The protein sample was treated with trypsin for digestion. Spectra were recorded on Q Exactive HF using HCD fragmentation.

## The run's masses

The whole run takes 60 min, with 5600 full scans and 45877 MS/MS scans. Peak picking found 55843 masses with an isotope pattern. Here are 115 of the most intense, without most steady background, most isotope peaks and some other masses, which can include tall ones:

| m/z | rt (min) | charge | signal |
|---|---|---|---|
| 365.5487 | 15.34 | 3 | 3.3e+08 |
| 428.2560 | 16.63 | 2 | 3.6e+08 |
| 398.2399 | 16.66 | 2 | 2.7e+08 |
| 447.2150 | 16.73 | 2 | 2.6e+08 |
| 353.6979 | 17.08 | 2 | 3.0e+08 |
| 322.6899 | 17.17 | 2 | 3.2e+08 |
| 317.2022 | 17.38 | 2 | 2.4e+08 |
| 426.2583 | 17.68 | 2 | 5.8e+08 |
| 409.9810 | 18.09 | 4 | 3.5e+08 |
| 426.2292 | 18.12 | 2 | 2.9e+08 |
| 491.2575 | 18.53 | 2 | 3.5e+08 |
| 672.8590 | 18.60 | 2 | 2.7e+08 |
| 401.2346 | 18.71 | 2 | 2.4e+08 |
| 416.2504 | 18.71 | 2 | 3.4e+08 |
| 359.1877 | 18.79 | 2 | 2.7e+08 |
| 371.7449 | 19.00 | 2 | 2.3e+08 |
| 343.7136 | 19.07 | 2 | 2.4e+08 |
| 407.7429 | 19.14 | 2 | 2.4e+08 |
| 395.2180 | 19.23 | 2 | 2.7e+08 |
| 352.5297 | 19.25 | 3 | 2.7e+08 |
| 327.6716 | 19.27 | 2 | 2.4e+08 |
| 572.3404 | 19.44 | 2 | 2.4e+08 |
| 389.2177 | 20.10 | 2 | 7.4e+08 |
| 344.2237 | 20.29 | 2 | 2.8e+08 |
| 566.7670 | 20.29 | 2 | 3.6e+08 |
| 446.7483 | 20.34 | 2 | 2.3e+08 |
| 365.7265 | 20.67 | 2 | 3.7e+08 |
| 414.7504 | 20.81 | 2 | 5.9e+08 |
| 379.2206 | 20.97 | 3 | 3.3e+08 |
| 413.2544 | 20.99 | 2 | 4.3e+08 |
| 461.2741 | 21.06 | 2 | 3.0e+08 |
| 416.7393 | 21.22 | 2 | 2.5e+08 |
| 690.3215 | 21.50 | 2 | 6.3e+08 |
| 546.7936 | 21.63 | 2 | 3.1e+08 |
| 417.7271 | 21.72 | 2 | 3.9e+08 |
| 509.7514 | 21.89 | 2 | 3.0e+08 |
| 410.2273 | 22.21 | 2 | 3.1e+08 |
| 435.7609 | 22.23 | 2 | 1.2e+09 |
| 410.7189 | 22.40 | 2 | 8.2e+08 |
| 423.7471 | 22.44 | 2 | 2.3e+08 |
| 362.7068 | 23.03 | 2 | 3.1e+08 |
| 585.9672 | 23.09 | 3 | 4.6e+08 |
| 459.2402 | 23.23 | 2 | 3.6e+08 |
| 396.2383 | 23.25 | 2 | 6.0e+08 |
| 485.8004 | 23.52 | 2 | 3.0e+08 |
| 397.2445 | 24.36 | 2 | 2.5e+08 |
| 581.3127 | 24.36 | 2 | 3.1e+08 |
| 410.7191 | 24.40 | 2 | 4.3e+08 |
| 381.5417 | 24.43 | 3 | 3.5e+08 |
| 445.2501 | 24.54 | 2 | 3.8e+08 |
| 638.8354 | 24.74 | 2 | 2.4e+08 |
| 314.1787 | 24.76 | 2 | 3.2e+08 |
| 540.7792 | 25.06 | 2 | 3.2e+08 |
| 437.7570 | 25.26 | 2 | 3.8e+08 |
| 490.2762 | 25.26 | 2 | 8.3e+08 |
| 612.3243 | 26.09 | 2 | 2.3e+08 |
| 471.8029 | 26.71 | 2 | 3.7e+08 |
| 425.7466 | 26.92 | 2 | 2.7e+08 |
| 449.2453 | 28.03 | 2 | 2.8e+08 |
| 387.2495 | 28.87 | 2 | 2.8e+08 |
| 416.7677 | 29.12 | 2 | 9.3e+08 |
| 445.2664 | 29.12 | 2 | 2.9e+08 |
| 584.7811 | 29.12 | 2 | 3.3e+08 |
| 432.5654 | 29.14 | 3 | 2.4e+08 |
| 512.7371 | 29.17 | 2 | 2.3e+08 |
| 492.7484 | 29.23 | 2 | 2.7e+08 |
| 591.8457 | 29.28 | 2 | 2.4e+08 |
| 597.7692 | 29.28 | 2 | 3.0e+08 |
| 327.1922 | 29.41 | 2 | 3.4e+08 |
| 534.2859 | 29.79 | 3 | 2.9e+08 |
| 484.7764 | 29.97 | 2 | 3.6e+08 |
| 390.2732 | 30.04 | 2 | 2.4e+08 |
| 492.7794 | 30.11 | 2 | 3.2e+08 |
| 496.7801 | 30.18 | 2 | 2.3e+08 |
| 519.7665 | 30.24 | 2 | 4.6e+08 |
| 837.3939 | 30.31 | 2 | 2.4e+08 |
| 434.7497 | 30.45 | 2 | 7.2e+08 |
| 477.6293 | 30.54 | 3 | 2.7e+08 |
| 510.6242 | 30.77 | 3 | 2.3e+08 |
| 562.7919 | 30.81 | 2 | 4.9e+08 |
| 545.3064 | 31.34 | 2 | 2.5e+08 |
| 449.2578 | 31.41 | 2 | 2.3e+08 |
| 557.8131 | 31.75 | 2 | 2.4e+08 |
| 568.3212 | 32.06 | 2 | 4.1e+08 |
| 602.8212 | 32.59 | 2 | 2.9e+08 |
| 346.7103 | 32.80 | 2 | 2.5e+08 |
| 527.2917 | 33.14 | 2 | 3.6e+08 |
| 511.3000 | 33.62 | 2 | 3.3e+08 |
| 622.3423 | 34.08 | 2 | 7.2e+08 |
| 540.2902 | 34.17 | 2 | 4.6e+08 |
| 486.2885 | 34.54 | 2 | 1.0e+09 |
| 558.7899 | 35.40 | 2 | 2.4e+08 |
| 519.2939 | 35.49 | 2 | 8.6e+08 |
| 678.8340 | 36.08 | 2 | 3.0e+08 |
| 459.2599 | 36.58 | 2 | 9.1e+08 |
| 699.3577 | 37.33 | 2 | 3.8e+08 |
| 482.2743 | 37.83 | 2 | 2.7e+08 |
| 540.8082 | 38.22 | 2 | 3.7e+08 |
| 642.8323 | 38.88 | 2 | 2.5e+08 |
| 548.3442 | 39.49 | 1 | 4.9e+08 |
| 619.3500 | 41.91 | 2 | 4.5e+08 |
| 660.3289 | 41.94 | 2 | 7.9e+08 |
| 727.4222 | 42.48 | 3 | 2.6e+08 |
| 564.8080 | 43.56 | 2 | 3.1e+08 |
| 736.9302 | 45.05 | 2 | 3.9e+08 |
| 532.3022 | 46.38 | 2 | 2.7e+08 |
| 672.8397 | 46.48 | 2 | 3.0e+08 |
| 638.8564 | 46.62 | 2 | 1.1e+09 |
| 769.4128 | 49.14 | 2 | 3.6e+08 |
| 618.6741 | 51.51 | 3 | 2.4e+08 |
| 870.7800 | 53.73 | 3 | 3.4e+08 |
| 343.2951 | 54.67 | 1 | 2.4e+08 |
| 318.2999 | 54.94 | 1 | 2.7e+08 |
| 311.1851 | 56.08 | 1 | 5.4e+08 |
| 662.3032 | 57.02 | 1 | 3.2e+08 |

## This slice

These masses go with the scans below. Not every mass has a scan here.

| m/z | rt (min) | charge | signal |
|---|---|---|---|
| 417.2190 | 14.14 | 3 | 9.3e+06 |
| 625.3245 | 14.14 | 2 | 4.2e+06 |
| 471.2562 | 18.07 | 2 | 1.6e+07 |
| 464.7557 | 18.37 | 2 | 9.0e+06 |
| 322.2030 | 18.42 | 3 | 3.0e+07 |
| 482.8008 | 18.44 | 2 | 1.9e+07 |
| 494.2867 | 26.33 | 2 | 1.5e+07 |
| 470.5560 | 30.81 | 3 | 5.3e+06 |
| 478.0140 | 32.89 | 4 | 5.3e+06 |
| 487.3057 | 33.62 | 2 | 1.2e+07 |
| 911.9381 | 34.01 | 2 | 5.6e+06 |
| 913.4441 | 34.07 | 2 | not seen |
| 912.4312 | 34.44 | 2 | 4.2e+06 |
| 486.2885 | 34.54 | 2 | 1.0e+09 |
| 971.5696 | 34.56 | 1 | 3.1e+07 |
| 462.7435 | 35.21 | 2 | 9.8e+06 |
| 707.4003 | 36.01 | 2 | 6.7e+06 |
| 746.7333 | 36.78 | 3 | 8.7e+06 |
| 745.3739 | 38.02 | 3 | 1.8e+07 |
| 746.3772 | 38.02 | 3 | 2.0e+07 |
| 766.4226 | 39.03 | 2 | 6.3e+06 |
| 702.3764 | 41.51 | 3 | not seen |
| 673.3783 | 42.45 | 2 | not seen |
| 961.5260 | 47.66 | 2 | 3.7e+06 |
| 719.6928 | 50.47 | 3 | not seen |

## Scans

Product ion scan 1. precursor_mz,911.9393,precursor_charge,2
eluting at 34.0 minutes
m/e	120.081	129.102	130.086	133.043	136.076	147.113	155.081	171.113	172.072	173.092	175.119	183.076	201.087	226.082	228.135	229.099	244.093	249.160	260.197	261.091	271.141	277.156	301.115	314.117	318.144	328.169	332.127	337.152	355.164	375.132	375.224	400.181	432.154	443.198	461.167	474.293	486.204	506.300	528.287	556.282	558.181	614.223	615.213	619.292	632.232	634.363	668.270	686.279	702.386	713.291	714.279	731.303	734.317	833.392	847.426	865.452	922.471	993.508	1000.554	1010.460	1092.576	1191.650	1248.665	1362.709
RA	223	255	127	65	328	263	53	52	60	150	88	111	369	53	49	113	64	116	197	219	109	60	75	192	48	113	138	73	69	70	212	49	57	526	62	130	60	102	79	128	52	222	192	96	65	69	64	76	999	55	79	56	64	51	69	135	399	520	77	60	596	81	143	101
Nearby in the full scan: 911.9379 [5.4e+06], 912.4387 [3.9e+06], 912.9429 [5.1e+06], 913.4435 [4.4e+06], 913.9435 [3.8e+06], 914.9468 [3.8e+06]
What each peak is:
ion	m/z
y6	702.386
y10	1092.576
internal PMVD	443.198
y9	993.508
y8	922.471
b2	201.087
Y immonium	136.076
y1	147.113
y1-H2O	129.102
b6-H2O	614.223
internal ME	261.091
y3	375.224
y2	260.197
b3-H2O	314.117
b6-NH3	615.213
a2	173.092
y12	1248.665
b3	332.127
y7	865.452
y4	474.293
internal PMVDI	556.282
y1-NH3	130.086
internal PMV	328.169
internal PM	229.099
b2-H2O	183.076
internal NGV	271.141
y13	1362.709
y11	1191.650
b7-NH3	714.279
internal ENG	301.115
internal MEN	375.132
y16++	847.426
b6	632.232
internal EN	244.093
b4	461.167
internal NG	172.072
internal MENG	432.154
b7	731.303
b7-H2O	713.291
internal EN-H2O	226.082
b5-NH3	558.181
internal VA	171.113
internal ENGV	400.181
internal VAG	228.135
internal GYP	318.144
Leading candidate: EAMENGVVAGYPMVDIK - secure

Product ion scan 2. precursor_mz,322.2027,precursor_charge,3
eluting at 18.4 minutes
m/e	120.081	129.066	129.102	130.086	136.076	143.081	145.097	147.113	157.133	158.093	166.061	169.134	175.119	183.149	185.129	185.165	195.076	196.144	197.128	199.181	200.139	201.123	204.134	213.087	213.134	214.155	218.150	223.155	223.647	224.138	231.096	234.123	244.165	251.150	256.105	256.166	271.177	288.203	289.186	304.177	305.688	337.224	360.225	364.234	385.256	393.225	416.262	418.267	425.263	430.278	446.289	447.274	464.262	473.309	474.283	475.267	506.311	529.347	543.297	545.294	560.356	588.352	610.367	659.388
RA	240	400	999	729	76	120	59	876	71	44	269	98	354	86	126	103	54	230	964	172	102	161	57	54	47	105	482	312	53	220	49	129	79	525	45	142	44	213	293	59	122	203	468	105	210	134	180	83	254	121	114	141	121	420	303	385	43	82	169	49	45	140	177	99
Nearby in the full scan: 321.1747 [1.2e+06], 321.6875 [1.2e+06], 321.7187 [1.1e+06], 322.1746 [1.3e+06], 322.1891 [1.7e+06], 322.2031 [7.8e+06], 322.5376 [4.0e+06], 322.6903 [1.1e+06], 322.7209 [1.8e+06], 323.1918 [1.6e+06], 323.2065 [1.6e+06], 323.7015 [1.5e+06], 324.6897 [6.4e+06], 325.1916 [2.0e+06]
What each peak is:
ion	m/z
y1-H2O	129.102
y1	147.113
y1-NH3	130.086
y2	218.150
y4	360.225
y5	473.309
b4-NH3	475.267
b4-H2O	474.283
y3	289.186
b2-H2O	224.138
b3-H2O	337.224
y6	610.367
y2-NH3	201.123
internal LAA	256.166
b5-NH3	588.352
internal HLAA	393.225
y6++	305.688
internal IIH	364.234
a2	214.155
y2-H2O	200.139
b6-NH3	659.388
y3++	145.097
y3-H2O	271.177
Leading candidate: QIIHLAAAK - secure

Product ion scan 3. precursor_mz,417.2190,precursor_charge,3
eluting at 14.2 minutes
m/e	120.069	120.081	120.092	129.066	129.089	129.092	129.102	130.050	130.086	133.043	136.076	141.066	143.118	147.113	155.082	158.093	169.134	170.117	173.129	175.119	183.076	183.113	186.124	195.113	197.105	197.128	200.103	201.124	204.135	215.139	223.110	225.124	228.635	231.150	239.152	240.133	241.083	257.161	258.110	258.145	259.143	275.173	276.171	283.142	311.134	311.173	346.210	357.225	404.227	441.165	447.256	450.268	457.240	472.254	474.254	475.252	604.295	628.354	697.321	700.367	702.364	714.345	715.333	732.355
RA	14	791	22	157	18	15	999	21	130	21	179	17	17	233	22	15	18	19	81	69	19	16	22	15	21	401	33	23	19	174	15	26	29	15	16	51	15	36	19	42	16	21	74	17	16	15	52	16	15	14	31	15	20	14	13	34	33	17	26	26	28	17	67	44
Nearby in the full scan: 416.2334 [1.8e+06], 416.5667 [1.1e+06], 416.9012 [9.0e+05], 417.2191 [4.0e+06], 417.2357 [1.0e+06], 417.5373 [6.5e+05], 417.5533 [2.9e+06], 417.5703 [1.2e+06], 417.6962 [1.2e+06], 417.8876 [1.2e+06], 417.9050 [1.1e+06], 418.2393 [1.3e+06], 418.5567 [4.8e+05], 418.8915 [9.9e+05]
What each peak is:
ion	m/z
y1-H2O	129.102
F immonium	120.081
y1	147.113
a2	215.139
y1-NH3	130.086
y6-NH3	715.333
y3	346.210
y6	732.355
y2-NH3	258.145
y2-H2O	257.161
y4	475.252
y5	604.295
b2-H2O	225.124
y2	275.173
y4-H2O	457.240
y6-H2O	714.345
internal FKQ	404.227
Leading candidate: EIFKQEEAQK - secure

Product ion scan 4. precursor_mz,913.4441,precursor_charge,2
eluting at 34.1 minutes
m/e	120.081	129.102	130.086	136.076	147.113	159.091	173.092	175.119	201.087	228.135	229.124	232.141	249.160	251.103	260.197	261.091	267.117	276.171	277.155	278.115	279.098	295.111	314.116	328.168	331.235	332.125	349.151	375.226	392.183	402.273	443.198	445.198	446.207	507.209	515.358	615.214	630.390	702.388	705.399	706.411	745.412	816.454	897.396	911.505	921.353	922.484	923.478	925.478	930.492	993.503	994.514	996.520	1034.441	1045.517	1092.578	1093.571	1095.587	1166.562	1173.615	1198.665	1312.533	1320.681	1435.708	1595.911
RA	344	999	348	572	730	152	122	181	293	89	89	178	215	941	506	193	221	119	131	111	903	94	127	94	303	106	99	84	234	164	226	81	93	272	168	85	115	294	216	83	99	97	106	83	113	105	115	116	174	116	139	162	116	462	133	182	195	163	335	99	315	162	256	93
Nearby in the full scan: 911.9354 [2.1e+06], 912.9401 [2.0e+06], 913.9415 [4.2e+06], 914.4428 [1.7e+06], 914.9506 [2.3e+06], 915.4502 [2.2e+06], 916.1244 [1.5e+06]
What each peak is:
ion	m/z
y1-H2O	129.102
y1	147.113
Y immonium	136.076
y2	260.197
y1-NH3	130.086
y6	702.388
b2	201.087
internal PMVD	443.198
y9 M+1	994.514
y10	1092.578
b3-H2O	314.116
a2	173.092
y9	993.503
b3	332.125
internal PMV	328.168
internal VAG	228.135
b6-NH3	615.214
y3	375.226
Leading candidate: EAMENGVVAGYPMVDIK picked at isotope +3 - probable

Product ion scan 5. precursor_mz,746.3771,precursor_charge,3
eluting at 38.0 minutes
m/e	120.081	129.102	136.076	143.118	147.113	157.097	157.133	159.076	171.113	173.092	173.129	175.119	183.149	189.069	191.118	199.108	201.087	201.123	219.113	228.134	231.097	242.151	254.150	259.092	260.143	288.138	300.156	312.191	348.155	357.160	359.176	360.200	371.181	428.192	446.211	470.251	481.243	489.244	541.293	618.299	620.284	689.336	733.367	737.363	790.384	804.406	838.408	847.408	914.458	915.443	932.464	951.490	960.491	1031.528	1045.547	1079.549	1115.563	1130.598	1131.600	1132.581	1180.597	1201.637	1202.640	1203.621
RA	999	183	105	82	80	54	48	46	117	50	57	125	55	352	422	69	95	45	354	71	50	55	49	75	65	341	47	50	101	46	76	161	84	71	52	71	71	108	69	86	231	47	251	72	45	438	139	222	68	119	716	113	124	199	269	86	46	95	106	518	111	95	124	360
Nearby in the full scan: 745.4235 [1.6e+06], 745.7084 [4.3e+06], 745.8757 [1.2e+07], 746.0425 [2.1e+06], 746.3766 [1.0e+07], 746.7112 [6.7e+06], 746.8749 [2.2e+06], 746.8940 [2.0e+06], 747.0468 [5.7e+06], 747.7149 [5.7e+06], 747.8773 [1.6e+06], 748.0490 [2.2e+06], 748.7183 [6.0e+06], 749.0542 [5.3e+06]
What each peak is:
ion	m/z
F immonium	120.081
a2	191.118
b2	219.113
y8	847.408
y10	1031.528
y1-H2O	129.102
y9	960.491
y12 M+1	1202.640
y11 M+1	1131.600
Y immonium	136.076
b3	348.155
y11	1130.598
y12	1201.637
y5	618.299
y1	147.113
y4	481.243
internal AVA	242.151
y6	689.336
internal DAL	300.156
y7	790.384
Leading candidate: FAEETGVDALAVAIGTAHGNYK picked at isotope +3 - secure

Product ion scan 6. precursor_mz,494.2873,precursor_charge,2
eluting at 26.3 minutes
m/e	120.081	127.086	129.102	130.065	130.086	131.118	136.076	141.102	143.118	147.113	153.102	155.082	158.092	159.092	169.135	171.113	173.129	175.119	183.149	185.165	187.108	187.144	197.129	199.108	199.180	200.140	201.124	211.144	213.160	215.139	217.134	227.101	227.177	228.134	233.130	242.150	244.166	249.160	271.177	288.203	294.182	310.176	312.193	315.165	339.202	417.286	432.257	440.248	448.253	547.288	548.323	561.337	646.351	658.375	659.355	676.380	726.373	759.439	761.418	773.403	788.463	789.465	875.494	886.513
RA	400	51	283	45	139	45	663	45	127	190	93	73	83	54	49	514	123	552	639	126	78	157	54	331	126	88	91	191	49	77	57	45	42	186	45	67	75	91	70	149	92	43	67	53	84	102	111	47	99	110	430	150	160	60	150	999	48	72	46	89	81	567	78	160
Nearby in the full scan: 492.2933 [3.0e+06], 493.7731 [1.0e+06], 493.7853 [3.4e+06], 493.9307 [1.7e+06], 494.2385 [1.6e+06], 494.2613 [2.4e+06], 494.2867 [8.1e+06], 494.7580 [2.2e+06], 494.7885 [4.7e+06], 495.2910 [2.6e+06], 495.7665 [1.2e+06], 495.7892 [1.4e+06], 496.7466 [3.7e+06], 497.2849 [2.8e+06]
What each peak is:
ion	m/z
y5	676.380
internal PI-CO	183.149
y6	789.465
y1	175.119
a2	171.113
y4	548.323
b2	199.108
internal PI	211.144
y7	886.513
y5-NH3	659.355
y2	288.203
internal LL-CO	199.180
b3-H2O	294.182
internal PIQ	339.202
y1-NH3	158.092
y2-NH3	271.177
internal IQ	242.150
b3	312.193
b4	440.248
internal LL	227.177
Leading candidate: TPIQM[+15.9949]LLR - secure

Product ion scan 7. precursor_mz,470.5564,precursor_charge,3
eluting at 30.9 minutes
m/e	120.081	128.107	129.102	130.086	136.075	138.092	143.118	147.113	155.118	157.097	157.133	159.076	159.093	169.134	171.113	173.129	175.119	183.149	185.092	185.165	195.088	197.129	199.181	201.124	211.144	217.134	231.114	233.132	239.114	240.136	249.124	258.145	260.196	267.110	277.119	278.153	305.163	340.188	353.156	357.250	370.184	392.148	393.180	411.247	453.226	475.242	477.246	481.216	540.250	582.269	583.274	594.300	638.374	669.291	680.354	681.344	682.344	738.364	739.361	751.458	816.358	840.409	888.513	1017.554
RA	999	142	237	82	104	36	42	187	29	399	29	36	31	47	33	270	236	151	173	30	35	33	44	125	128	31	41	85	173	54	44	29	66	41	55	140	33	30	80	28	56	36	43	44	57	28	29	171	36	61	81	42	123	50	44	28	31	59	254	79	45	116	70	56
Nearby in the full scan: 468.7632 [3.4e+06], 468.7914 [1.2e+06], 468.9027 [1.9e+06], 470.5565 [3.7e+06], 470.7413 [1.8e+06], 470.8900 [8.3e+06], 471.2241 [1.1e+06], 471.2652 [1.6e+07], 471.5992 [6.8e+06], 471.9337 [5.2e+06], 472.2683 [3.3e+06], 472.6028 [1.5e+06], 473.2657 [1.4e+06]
What each peak is:
ion	m/z
F immonium	120.081
y1-H2O	129.102
y1	147.113
b2	239.114
b4	481.216
y2	278.153
y1-NH3	130.086
b3	353.156
y5	669.291
y6	816.358
y3	393.180
b5	594.300
y4	540.250
internal EFD	392.148
Leading candidate: THNQLFEFDMK - secure

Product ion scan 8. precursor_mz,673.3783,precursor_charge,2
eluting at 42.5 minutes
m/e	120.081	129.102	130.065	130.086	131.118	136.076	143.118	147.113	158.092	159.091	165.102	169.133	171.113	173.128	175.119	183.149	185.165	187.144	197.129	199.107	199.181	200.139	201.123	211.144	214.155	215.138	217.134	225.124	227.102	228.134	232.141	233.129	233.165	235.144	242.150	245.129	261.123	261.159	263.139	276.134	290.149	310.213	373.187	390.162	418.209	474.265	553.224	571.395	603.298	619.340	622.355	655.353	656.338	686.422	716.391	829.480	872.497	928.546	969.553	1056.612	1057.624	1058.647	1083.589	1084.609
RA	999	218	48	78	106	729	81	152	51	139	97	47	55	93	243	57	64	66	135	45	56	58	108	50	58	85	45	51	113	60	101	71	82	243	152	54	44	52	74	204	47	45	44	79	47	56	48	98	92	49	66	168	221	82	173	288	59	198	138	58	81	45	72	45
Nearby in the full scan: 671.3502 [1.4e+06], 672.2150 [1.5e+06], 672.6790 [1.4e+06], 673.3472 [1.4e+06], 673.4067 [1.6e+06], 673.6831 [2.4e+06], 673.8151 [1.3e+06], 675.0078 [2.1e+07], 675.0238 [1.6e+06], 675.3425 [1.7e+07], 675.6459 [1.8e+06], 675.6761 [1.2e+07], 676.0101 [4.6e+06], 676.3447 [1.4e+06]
What each peak is:
ion	m/z
F immonium	120.081
y7	829.480
y1	175.119
y8	928.546
y6	716.391
y5	603.298
b8	872.497
y9	1056.612
y4	474.265
y1-NH3	158.092
b3	290.149
b4	418.209
Leading candidate: AAFQVLLEEAVR - secure

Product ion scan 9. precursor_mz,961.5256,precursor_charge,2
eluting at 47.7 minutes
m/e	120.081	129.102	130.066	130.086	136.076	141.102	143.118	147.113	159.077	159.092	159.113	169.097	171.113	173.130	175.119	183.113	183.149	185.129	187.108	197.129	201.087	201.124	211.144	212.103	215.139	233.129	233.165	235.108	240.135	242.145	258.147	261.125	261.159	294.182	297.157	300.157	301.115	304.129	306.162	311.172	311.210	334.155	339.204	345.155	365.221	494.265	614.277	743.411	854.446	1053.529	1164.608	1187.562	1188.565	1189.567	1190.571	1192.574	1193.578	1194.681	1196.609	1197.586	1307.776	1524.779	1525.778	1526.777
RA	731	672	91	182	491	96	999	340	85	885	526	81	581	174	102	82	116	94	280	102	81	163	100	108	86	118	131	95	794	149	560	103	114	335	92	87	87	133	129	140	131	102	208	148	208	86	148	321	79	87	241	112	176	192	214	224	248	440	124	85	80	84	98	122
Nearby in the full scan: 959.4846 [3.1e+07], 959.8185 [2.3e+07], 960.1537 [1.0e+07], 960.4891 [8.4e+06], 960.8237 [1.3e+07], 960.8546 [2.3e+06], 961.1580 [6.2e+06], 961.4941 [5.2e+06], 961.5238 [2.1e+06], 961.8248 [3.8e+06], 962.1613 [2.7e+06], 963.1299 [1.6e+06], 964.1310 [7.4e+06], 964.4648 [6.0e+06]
What each peak is:
ion	m/z
W immonium	159.092
y1-H2O	129.102
y10	1194.681
y1	147.113
y6	743.411
y1-NH3	130.086
b6	614.277
b3	301.115
y11	1307.776
y7-NH3	854.446
Leading candidate: DGQELALPILQPAELWK picked at isotope +1 - favoured

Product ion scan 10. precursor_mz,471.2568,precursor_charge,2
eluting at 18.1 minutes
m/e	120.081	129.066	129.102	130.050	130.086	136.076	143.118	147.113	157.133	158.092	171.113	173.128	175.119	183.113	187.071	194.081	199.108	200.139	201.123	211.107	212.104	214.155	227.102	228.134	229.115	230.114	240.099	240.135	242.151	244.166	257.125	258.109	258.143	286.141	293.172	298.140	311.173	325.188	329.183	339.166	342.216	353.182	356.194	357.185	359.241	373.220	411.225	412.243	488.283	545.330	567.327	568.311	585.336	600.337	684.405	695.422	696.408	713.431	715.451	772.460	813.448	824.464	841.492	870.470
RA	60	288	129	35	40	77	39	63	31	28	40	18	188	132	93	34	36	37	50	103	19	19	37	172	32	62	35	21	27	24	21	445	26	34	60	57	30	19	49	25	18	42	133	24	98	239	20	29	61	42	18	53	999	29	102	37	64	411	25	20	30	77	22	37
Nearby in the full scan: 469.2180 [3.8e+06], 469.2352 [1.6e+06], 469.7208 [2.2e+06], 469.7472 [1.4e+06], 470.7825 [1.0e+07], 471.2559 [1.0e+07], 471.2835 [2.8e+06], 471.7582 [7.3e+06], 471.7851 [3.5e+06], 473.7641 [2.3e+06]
What each peak is: nothing assigned
Leading candidate: none found

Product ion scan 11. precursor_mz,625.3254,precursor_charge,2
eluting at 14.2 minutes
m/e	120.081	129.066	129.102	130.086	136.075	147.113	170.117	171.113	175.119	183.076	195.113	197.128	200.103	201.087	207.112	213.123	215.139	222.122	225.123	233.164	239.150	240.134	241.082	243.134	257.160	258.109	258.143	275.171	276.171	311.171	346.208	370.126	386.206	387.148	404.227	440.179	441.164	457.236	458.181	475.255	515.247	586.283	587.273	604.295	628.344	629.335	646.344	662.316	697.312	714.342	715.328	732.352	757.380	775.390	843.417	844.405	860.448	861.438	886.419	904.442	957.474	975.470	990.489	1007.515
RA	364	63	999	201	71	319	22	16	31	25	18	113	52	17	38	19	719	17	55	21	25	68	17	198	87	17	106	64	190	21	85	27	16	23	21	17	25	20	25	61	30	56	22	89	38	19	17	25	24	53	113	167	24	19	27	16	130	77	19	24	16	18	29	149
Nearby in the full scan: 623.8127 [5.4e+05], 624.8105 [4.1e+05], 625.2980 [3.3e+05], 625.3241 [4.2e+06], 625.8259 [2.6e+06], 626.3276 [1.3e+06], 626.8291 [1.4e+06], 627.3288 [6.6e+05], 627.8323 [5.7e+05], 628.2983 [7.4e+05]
Same neutral mass as scan 3, at another charge and at about the same time. Shared peaks include scan 3's y1, y2, y3, y4, y5 and y6.
What each peak is:
ion	m/z
y1-H2O	129.102
a2	215.139
F immonium	120.081
y1	147.113
y1-NH3	130.086
b2	243.134
internal FK	276.171
y6	732.352
y8	1007.515
y7	860.448
y6-NH3	715.328
y2-NH3	258.143
y5	604.295
y2-H2O	257.160
y3	346.208
y2	275.171
y4	475.255
y5-H2O	586.283
b2-H2O	225.123
y6-H2O	714.342
internal AQ	200.103
b5-H2O	628.344
internal KQEE	515.247
y8-NH3	990.489
y7-NH3	843.417
internal EA-H2O	183.076
b7	904.442
b6-H2O	757.380
internal QEE	387.148
y5-NH3	587.273
internal FKQ	404.227
y4-H2O	457.236
b6	775.390
b5-NH3	629.335
b8	975.470
internal EA	201.087
internal QE	258.109
b8-H2O	957.474
internal KQE	386.206
Leading candidate: EIFKQEEAQK - secure

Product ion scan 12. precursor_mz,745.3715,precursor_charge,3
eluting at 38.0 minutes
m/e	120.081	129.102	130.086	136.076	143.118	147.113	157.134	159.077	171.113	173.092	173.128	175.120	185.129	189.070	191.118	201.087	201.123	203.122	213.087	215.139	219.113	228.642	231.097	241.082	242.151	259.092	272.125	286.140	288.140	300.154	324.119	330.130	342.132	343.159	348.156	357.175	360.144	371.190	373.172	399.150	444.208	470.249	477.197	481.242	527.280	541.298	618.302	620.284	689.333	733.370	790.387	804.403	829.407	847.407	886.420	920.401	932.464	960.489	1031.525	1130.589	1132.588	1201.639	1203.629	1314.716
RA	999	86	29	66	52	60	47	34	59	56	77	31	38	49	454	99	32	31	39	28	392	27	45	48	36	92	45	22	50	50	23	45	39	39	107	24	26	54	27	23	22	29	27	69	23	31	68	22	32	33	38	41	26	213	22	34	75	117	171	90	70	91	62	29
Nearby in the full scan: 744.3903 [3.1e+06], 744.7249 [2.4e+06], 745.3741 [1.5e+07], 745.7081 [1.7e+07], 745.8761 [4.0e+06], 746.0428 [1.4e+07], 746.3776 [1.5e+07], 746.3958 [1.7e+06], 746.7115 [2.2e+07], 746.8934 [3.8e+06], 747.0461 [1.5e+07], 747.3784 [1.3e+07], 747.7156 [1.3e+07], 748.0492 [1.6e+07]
What each peak is:
ion	m/z
F immonium	120.081
a2	191.118
b2	219.113
y8	847.407
y10	1031.525
y9	960.489
b3	348.156
internal AE	201.087
internal EE	259.092
y12	1201.639
y11	1130.589
y1-H2O	129.102
y4	481.242
y5	618.302
Y immonium	136.076
y1	147.113
internal AV	171.113
internal TA	173.092
internal DALA	371.190
internal AV-CO	143.118
internal DAL	300.154
internal EE-H2O	241.082
internal AL-CO	157.134
internal AEE	330.130
internal ET	231.097
internal GVD	272.125
internal GVDA	343.159
internal ET-H2O	213.087
internal AL	185.129
y7	790.387
internal AVA	242.151
internal TG	159.077
b9	920.401
y6	689.333
y1-NH3	130.086
y13	1314.716
b4	477.197
internal TGVD	373.172
internal VDA	286.140
Leading candidate: FAEETGVDALAVAIGTAHGNYK - secure
Probable second peptide in the scan: MGVASIQALMEGQR/2 at m/z 745.88, with y1 175.120, b2 189.070, b3 288.140, y5 620.284, y6 733.370, y7 804.403, y8 932.464

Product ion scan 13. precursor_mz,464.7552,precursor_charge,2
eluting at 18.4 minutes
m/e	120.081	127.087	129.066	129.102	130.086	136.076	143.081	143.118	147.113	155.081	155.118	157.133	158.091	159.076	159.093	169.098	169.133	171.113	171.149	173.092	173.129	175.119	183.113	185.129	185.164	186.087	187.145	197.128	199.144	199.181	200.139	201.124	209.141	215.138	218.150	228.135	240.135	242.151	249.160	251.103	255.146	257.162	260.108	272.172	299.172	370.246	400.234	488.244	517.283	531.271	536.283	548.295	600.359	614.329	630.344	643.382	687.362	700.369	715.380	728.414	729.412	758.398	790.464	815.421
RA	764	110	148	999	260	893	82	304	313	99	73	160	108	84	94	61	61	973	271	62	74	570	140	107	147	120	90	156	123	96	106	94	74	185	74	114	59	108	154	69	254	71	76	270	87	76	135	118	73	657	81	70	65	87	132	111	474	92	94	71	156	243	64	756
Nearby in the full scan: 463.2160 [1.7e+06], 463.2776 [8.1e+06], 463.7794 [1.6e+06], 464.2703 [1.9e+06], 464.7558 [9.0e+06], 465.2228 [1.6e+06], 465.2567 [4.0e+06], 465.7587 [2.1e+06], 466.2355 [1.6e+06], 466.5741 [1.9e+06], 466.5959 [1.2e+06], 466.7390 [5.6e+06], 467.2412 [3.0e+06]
What each peak is:
ion	m/z
b2	171.113
y8	815.421
y4	531.271
y1	175.119
y6	687.362
a2	143.118
y2	272.172
y2-NH3	255.146
y7	758.398
y3	400.234
y5	630.344
internal GAG	186.087
internal AGV	228.135
b3	242.151
y1-NH3	158.091
b4	299.172
Leading candidate: LGAGVMQPR - secure

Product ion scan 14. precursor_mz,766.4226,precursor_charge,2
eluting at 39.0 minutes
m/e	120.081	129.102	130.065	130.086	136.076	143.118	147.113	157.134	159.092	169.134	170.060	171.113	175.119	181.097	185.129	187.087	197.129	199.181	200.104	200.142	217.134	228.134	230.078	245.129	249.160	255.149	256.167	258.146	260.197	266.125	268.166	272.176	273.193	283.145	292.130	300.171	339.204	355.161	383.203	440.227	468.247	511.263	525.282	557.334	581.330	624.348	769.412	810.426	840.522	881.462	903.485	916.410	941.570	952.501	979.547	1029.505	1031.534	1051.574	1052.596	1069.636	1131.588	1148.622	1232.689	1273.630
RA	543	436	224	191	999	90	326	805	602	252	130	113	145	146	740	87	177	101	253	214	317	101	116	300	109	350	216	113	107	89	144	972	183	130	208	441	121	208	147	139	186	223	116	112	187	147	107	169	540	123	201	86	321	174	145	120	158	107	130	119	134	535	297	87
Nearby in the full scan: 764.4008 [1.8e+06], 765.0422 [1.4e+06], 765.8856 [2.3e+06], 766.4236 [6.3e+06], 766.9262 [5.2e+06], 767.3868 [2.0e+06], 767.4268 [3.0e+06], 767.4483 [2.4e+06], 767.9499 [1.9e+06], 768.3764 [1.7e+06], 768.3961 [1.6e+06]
What each peak is:
ion	m/z
Y immonium	136.076
a2	272.176
W immonium	159.092
y7	840.522
b2	300.171
y1-H2O	129.102
y1	147.113
y8	941.570
y10	1232.689
internal PEQ	355.161
y1-NH3	130.086
internal PEQIL	581.330
internal PEQI	468.247
y9-NH3	1052.596
y9	1069.636
y2	260.197
Leading candidate: WLYQTPEQILIK - probable

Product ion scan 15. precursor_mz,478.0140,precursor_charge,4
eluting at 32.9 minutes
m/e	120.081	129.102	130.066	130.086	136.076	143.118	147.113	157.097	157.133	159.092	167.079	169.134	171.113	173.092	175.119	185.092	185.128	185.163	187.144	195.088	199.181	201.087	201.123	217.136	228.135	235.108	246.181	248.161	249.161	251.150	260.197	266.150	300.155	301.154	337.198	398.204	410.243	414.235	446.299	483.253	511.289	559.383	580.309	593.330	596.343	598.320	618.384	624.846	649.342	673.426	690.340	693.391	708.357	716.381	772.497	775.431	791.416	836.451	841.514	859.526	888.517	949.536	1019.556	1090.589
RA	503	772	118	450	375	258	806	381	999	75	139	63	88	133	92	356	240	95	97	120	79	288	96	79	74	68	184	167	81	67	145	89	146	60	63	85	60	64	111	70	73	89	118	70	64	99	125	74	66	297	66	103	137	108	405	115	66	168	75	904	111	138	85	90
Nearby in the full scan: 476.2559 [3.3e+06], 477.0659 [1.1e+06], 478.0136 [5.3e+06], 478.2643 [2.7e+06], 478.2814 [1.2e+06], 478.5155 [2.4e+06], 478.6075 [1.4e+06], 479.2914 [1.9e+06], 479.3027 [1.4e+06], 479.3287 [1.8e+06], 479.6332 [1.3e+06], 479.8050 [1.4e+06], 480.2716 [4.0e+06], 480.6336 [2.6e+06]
What each peak is:
ion	m/z
y1	147.113
a2	129.102
y1-NH3	130.086
b2	157.097
y2	248.161
y6	775.431
y7	888.517
b14-H2O++	693.391
y9	1090.589
y8	1019.556
internal GIG	228.135
Leading candidate: VGIGHGNLAAMLLREETK - uncertain; or VGLGHGNLAAMLLREETK - uncertain

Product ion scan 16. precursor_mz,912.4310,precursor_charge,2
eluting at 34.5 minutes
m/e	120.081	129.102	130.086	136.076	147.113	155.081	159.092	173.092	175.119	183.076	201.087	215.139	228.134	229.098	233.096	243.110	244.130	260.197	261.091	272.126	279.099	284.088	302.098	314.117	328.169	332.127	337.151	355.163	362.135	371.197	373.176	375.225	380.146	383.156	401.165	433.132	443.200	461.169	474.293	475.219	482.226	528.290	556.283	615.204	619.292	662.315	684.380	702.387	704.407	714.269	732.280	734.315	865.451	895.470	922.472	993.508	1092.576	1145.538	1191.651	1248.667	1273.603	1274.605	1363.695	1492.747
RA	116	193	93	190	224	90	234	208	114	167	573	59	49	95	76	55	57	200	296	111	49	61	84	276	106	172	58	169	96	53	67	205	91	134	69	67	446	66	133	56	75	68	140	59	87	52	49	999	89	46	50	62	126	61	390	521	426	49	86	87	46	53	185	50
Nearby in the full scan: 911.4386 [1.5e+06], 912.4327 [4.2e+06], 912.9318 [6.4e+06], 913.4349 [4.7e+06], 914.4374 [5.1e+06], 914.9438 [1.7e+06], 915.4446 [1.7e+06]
Relative to scan 1, this peptide measures about 0.98 Da heavier. Recurring here: that scan's y4, y6, y7, y8, y9, y10, y11 and y12. Moved by the same mass: that scan's y13 to 1363.695.
What each peak is:
ion	m/z
y6	702.387
b2	201.087
y9	993.508
internal PMVD	443.200
y10	1092.576
y8	922.472
internal ME	261.091
b3-H2O	314.117
y1	147.113
a2	173.092
y3	375.225
y2	260.197
y1-H2O	129.102
Y immonium	136.076
y13	1363.695
b3	332.127
b2-H2O	183.076
internal PMVDI	556.283
y4	474.293
y7	865.451
internal N[+0.9840]GV	272.126
internal PMV	328.169
y1-NH3	130.086
y12	1248.667
y11	1191.651
internal EN[+0.9840]G	302.098
internal ME-CO	233.096
internal EN[+0.9840]GV	401.165
b4	461.169
internal EN[+0.9840]G-H2O	284.088
b6-H2O	615.204
y14	1492.747
y6-H2O	684.380
internal VAG	228.134
Leading candidate: EAMEN[+0.9840]GVVAGYPMVDIK - secure

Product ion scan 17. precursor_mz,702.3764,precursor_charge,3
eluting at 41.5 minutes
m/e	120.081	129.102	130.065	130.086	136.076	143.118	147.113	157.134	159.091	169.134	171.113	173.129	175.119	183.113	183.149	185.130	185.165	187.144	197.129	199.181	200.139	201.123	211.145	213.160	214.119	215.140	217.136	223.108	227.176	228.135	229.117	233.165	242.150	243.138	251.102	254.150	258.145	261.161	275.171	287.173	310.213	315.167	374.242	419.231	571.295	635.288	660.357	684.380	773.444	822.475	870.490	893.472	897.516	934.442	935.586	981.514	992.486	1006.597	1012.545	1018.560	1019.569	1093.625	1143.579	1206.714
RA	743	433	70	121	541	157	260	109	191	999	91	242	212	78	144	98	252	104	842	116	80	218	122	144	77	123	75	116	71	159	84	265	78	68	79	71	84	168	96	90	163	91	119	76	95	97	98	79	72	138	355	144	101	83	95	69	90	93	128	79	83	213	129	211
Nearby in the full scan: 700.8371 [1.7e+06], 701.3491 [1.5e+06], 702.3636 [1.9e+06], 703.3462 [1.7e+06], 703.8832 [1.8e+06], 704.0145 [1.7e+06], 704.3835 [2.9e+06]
What each peak is:
ion	m/z
Y immonium	136.076
y1-H2O	129.102
y8	870.490
y1	147.113
y10-H2O	1093.625
y1-NH3	130.086
y6	660.357
b9	992.486
y7	773.444
y9-NH3	981.514
Leading candidate: YGVNKLEGMLQPLVEDGLK picked at isotope +2 - probable

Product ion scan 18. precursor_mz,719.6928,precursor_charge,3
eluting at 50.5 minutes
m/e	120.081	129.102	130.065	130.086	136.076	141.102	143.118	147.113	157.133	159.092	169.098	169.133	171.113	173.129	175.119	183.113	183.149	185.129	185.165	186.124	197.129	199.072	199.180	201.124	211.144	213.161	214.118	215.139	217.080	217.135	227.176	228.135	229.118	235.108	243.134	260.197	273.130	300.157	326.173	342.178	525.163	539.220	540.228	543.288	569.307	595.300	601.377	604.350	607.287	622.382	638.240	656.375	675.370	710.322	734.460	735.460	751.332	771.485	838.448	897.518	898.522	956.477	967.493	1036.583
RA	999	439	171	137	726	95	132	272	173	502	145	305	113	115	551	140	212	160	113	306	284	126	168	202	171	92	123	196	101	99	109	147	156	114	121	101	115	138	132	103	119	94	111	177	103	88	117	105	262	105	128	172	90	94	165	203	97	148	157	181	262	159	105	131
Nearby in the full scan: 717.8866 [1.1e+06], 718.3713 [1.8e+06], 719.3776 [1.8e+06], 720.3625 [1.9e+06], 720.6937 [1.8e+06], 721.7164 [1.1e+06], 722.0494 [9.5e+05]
What each peak is: nothing assigned
Leading candidate: unassigned

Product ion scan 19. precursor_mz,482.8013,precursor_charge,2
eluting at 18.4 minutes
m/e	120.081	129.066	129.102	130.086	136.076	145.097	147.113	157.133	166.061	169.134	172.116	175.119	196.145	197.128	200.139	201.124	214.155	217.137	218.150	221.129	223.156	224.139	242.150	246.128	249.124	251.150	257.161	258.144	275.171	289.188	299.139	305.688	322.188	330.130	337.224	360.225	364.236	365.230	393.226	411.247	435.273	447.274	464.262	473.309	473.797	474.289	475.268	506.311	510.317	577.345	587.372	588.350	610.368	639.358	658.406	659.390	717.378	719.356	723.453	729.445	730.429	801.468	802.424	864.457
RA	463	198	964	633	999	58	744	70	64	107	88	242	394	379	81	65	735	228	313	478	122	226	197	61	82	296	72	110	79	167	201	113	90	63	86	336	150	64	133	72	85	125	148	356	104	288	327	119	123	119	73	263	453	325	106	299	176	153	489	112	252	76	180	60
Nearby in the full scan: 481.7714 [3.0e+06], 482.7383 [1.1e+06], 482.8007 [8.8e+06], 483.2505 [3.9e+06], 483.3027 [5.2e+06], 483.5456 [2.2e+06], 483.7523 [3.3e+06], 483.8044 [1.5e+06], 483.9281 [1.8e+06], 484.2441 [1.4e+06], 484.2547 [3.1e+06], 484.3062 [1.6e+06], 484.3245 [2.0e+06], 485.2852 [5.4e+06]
The same neutral mass as scan 2, at another charge and at about the same time. Shared peaks include scan 2's y1, y2, y3, y4, y5, y6 and y6++.
What each peak is:
ion	m/z
y1-H2O	129.102
y1	147.113
a2	214.155
y1-NH3	130.086
y7	723.453
y6	610.368
y5	473.309
y4	360.225
b4-NH3	475.268
y2	218.150
b6-NH3	659.390
internal IH	251.150
precursor-NH3++	474.289
b5-NH3	588.350
b7-NH3	730.429
b2-H2O	224.139
b2	242.150
y3	289.188
internal IIH	364.236
internal HLAA	393.226
internal IH-CO	223.156
y6++	305.688
b7-H2O	729.445
b6-H2O	658.406
precursor-H2O++	473.797
internal HLA	322.188
b3-H2O	337.224
internal IHLA	435.273
y2-H2O	200.139
b8-NH3	801.468
b5-H2O	587.372
y2-NH3	201.124
Leading candidate: QIIHLAAAK - secure

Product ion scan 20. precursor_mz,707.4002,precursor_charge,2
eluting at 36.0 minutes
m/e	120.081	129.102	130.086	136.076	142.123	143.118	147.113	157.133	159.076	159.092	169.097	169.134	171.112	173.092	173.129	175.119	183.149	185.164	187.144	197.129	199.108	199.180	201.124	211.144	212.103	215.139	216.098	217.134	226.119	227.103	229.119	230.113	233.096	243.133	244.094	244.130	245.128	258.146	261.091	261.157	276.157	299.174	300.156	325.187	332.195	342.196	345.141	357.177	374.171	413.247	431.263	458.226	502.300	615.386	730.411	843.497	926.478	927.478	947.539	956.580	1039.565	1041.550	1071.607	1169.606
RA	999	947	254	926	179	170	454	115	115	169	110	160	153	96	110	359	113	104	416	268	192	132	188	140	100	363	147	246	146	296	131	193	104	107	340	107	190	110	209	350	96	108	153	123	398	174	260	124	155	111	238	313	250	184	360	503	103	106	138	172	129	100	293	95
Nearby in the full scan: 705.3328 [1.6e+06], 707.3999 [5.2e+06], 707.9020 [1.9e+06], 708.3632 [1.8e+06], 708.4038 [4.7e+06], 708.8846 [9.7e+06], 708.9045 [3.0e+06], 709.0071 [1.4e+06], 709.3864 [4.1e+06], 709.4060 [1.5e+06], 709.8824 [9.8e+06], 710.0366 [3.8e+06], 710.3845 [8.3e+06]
What each peak is:
ion	m/z
y1-H2O	129.102
y8	843.497
y1	147.113
a2	187.144
y3	332.195
b2	215.139
y7	730.411
y2	261.157
b4	458.226
y10	1071.607
b2-H2O	197.129
internal TQD	345.141
y1-NH3	130.086
y5	502.300
y4	431.263
y6	615.386
y9	956.580
internal DLA	300.156
internal QDI	357.177
b3-H2O	325.187
y8-H2O++	413.247
y2-NH3	244.130
Leading candidate: LTQDILDLAVANK - secure

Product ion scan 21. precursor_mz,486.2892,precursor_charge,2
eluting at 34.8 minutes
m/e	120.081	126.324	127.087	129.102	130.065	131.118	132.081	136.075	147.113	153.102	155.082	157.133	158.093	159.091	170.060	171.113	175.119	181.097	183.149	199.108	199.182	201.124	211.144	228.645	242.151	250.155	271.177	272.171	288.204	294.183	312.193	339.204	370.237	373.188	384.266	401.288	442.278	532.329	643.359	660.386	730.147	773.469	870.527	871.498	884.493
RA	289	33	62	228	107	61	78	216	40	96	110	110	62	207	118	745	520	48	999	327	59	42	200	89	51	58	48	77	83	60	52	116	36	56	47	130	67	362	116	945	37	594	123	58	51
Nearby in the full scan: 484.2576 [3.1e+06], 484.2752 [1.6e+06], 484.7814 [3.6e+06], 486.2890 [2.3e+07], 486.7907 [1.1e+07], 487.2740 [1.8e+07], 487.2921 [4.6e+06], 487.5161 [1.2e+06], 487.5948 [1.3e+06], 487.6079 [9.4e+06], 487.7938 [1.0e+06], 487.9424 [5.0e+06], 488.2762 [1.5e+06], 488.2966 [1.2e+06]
Relative to scan 6, this peptide measures about 16.00 Da lighter. Shared peaks include scan 6's b2, b3, y1 and y2. Moved by the same mass: scan 6's y4 to 532.329, y5 to 660.386, y6 to 773.469, y7 to 870.527.
What each peak is:
ion	m/z
internal PI-CO	183.149
y5	660.386
a2	171.113
y6	773.469
y1	175.119
y4	532.329
b2	199.108
internal PI	211.144
y3	401.288
y7	870.527
y5-NH3	643.359
internal PIQ	339.204
y2	288.204
y1-NH3	158.093
b3-H2O	294.183
internal IQM	373.188
b3	312.193
internal IQ	242.151
b2-H2O	181.097
y2-NH3	271.177
Leading candidate: TPIQMLLR - secure

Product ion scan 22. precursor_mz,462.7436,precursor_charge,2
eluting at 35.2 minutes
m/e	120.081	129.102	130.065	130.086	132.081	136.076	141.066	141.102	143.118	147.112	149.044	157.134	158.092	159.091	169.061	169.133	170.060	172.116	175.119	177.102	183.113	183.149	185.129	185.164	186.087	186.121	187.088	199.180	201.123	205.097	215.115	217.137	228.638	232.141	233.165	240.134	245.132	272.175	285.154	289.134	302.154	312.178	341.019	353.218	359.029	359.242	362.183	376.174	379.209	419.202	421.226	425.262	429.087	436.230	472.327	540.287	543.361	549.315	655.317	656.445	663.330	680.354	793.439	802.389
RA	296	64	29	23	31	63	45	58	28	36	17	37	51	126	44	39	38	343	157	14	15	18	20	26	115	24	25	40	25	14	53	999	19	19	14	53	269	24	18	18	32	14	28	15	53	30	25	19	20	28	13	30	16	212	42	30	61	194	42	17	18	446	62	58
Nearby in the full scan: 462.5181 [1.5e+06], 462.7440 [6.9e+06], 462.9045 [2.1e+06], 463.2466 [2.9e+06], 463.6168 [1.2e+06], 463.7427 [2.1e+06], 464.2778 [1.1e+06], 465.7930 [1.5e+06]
What each peak is:
ion	m/z
a2	217.137
y6	680.354
F immonium	120.081
b2	245.132
y4	436.230
y5	549.315
y1	175.119
y7	793.439
y2-NH3	215.115
y1-NH3	158.092
internal MLG	302.154
y4-NH3	419.202
y3-NH3	362.183
y3	379.209
b3	376.174
y2	232.141
y6-NH3	663.330
internal GF	205.097
internal GF-CO	177.102
Leading candidate: MIMLGFGR - secure

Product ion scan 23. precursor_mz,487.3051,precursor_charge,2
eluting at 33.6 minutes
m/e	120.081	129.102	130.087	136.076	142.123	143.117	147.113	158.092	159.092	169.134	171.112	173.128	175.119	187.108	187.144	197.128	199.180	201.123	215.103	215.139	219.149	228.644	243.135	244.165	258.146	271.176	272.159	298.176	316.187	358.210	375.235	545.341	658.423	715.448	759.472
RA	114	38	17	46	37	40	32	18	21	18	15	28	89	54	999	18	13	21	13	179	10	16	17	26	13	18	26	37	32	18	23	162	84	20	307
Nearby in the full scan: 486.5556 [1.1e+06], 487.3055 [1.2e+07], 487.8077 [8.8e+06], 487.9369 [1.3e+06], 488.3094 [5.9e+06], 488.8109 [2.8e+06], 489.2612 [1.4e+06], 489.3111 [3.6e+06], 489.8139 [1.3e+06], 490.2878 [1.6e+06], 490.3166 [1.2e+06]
What each peak is:
ion	m/z
a2	187.144
y7	759.472
b2	215.139
y5	545.341
y1	175.119
y6	658.423
internal LG-CO	143.117
b3-H2O	298.176
b3	316.187
internal LS-CO	173.128
internal TLG	272.159
y3	375.235
internal LS	201.123
b2-H2O	197.128
y2-NH3	271.176
y1-NH3	158.092
y3-NH3	358.210
internal LG	171.112
internal GLS	258.146
Leading candidate: TITLGLSLR - secure

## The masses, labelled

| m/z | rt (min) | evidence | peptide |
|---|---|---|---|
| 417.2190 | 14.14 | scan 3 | EIFKQEEAQK |
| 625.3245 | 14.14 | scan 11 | EIFKQEEAQK |
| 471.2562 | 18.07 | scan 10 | unknown |
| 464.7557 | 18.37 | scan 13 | LGAGVMQPR |
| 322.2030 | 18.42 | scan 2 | QIIHLAAAK |
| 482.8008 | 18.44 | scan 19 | QIIHLAAAK |
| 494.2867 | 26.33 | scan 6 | TPIQM[+15.9949]LLR |
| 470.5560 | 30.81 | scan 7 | THNQLFEFDMK |
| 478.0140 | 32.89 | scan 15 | VGIGHGNLAAMLLREETK (I or L uncertain) |
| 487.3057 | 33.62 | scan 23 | TITLGLSLR |
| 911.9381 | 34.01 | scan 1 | EAMENGVVAGYPMVDIK |
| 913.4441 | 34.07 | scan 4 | EAMENGVVAGYPMVDIK picked at isotope +3 |
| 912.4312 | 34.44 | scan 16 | EAMEN[+0.9840]GVVAGYPMVDIK |
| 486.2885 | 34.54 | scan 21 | TPIQMLLR |
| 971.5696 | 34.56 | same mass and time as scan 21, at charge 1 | TPIQMLLR |
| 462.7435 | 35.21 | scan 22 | MIMLGFGR |
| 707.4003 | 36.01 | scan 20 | LTQDILDLAVANK |
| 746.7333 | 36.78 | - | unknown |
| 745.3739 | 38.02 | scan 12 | FAEETGVDALAVAIGTAHGNYK |
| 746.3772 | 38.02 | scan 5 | FAEETGVDALAVAIGTAHGNYK picked at isotope +3 |
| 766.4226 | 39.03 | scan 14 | WLYQTPEQILIK |
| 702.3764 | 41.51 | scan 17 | YGVNKLEGMLQPLVEDGLK picked at isotope +2 |
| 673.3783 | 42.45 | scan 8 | AAFQVLLEEAVR |
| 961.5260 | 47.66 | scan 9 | DGQELALPILQPAELWK picked at isotope +1 (uncertain) |
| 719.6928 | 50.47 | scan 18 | unknown |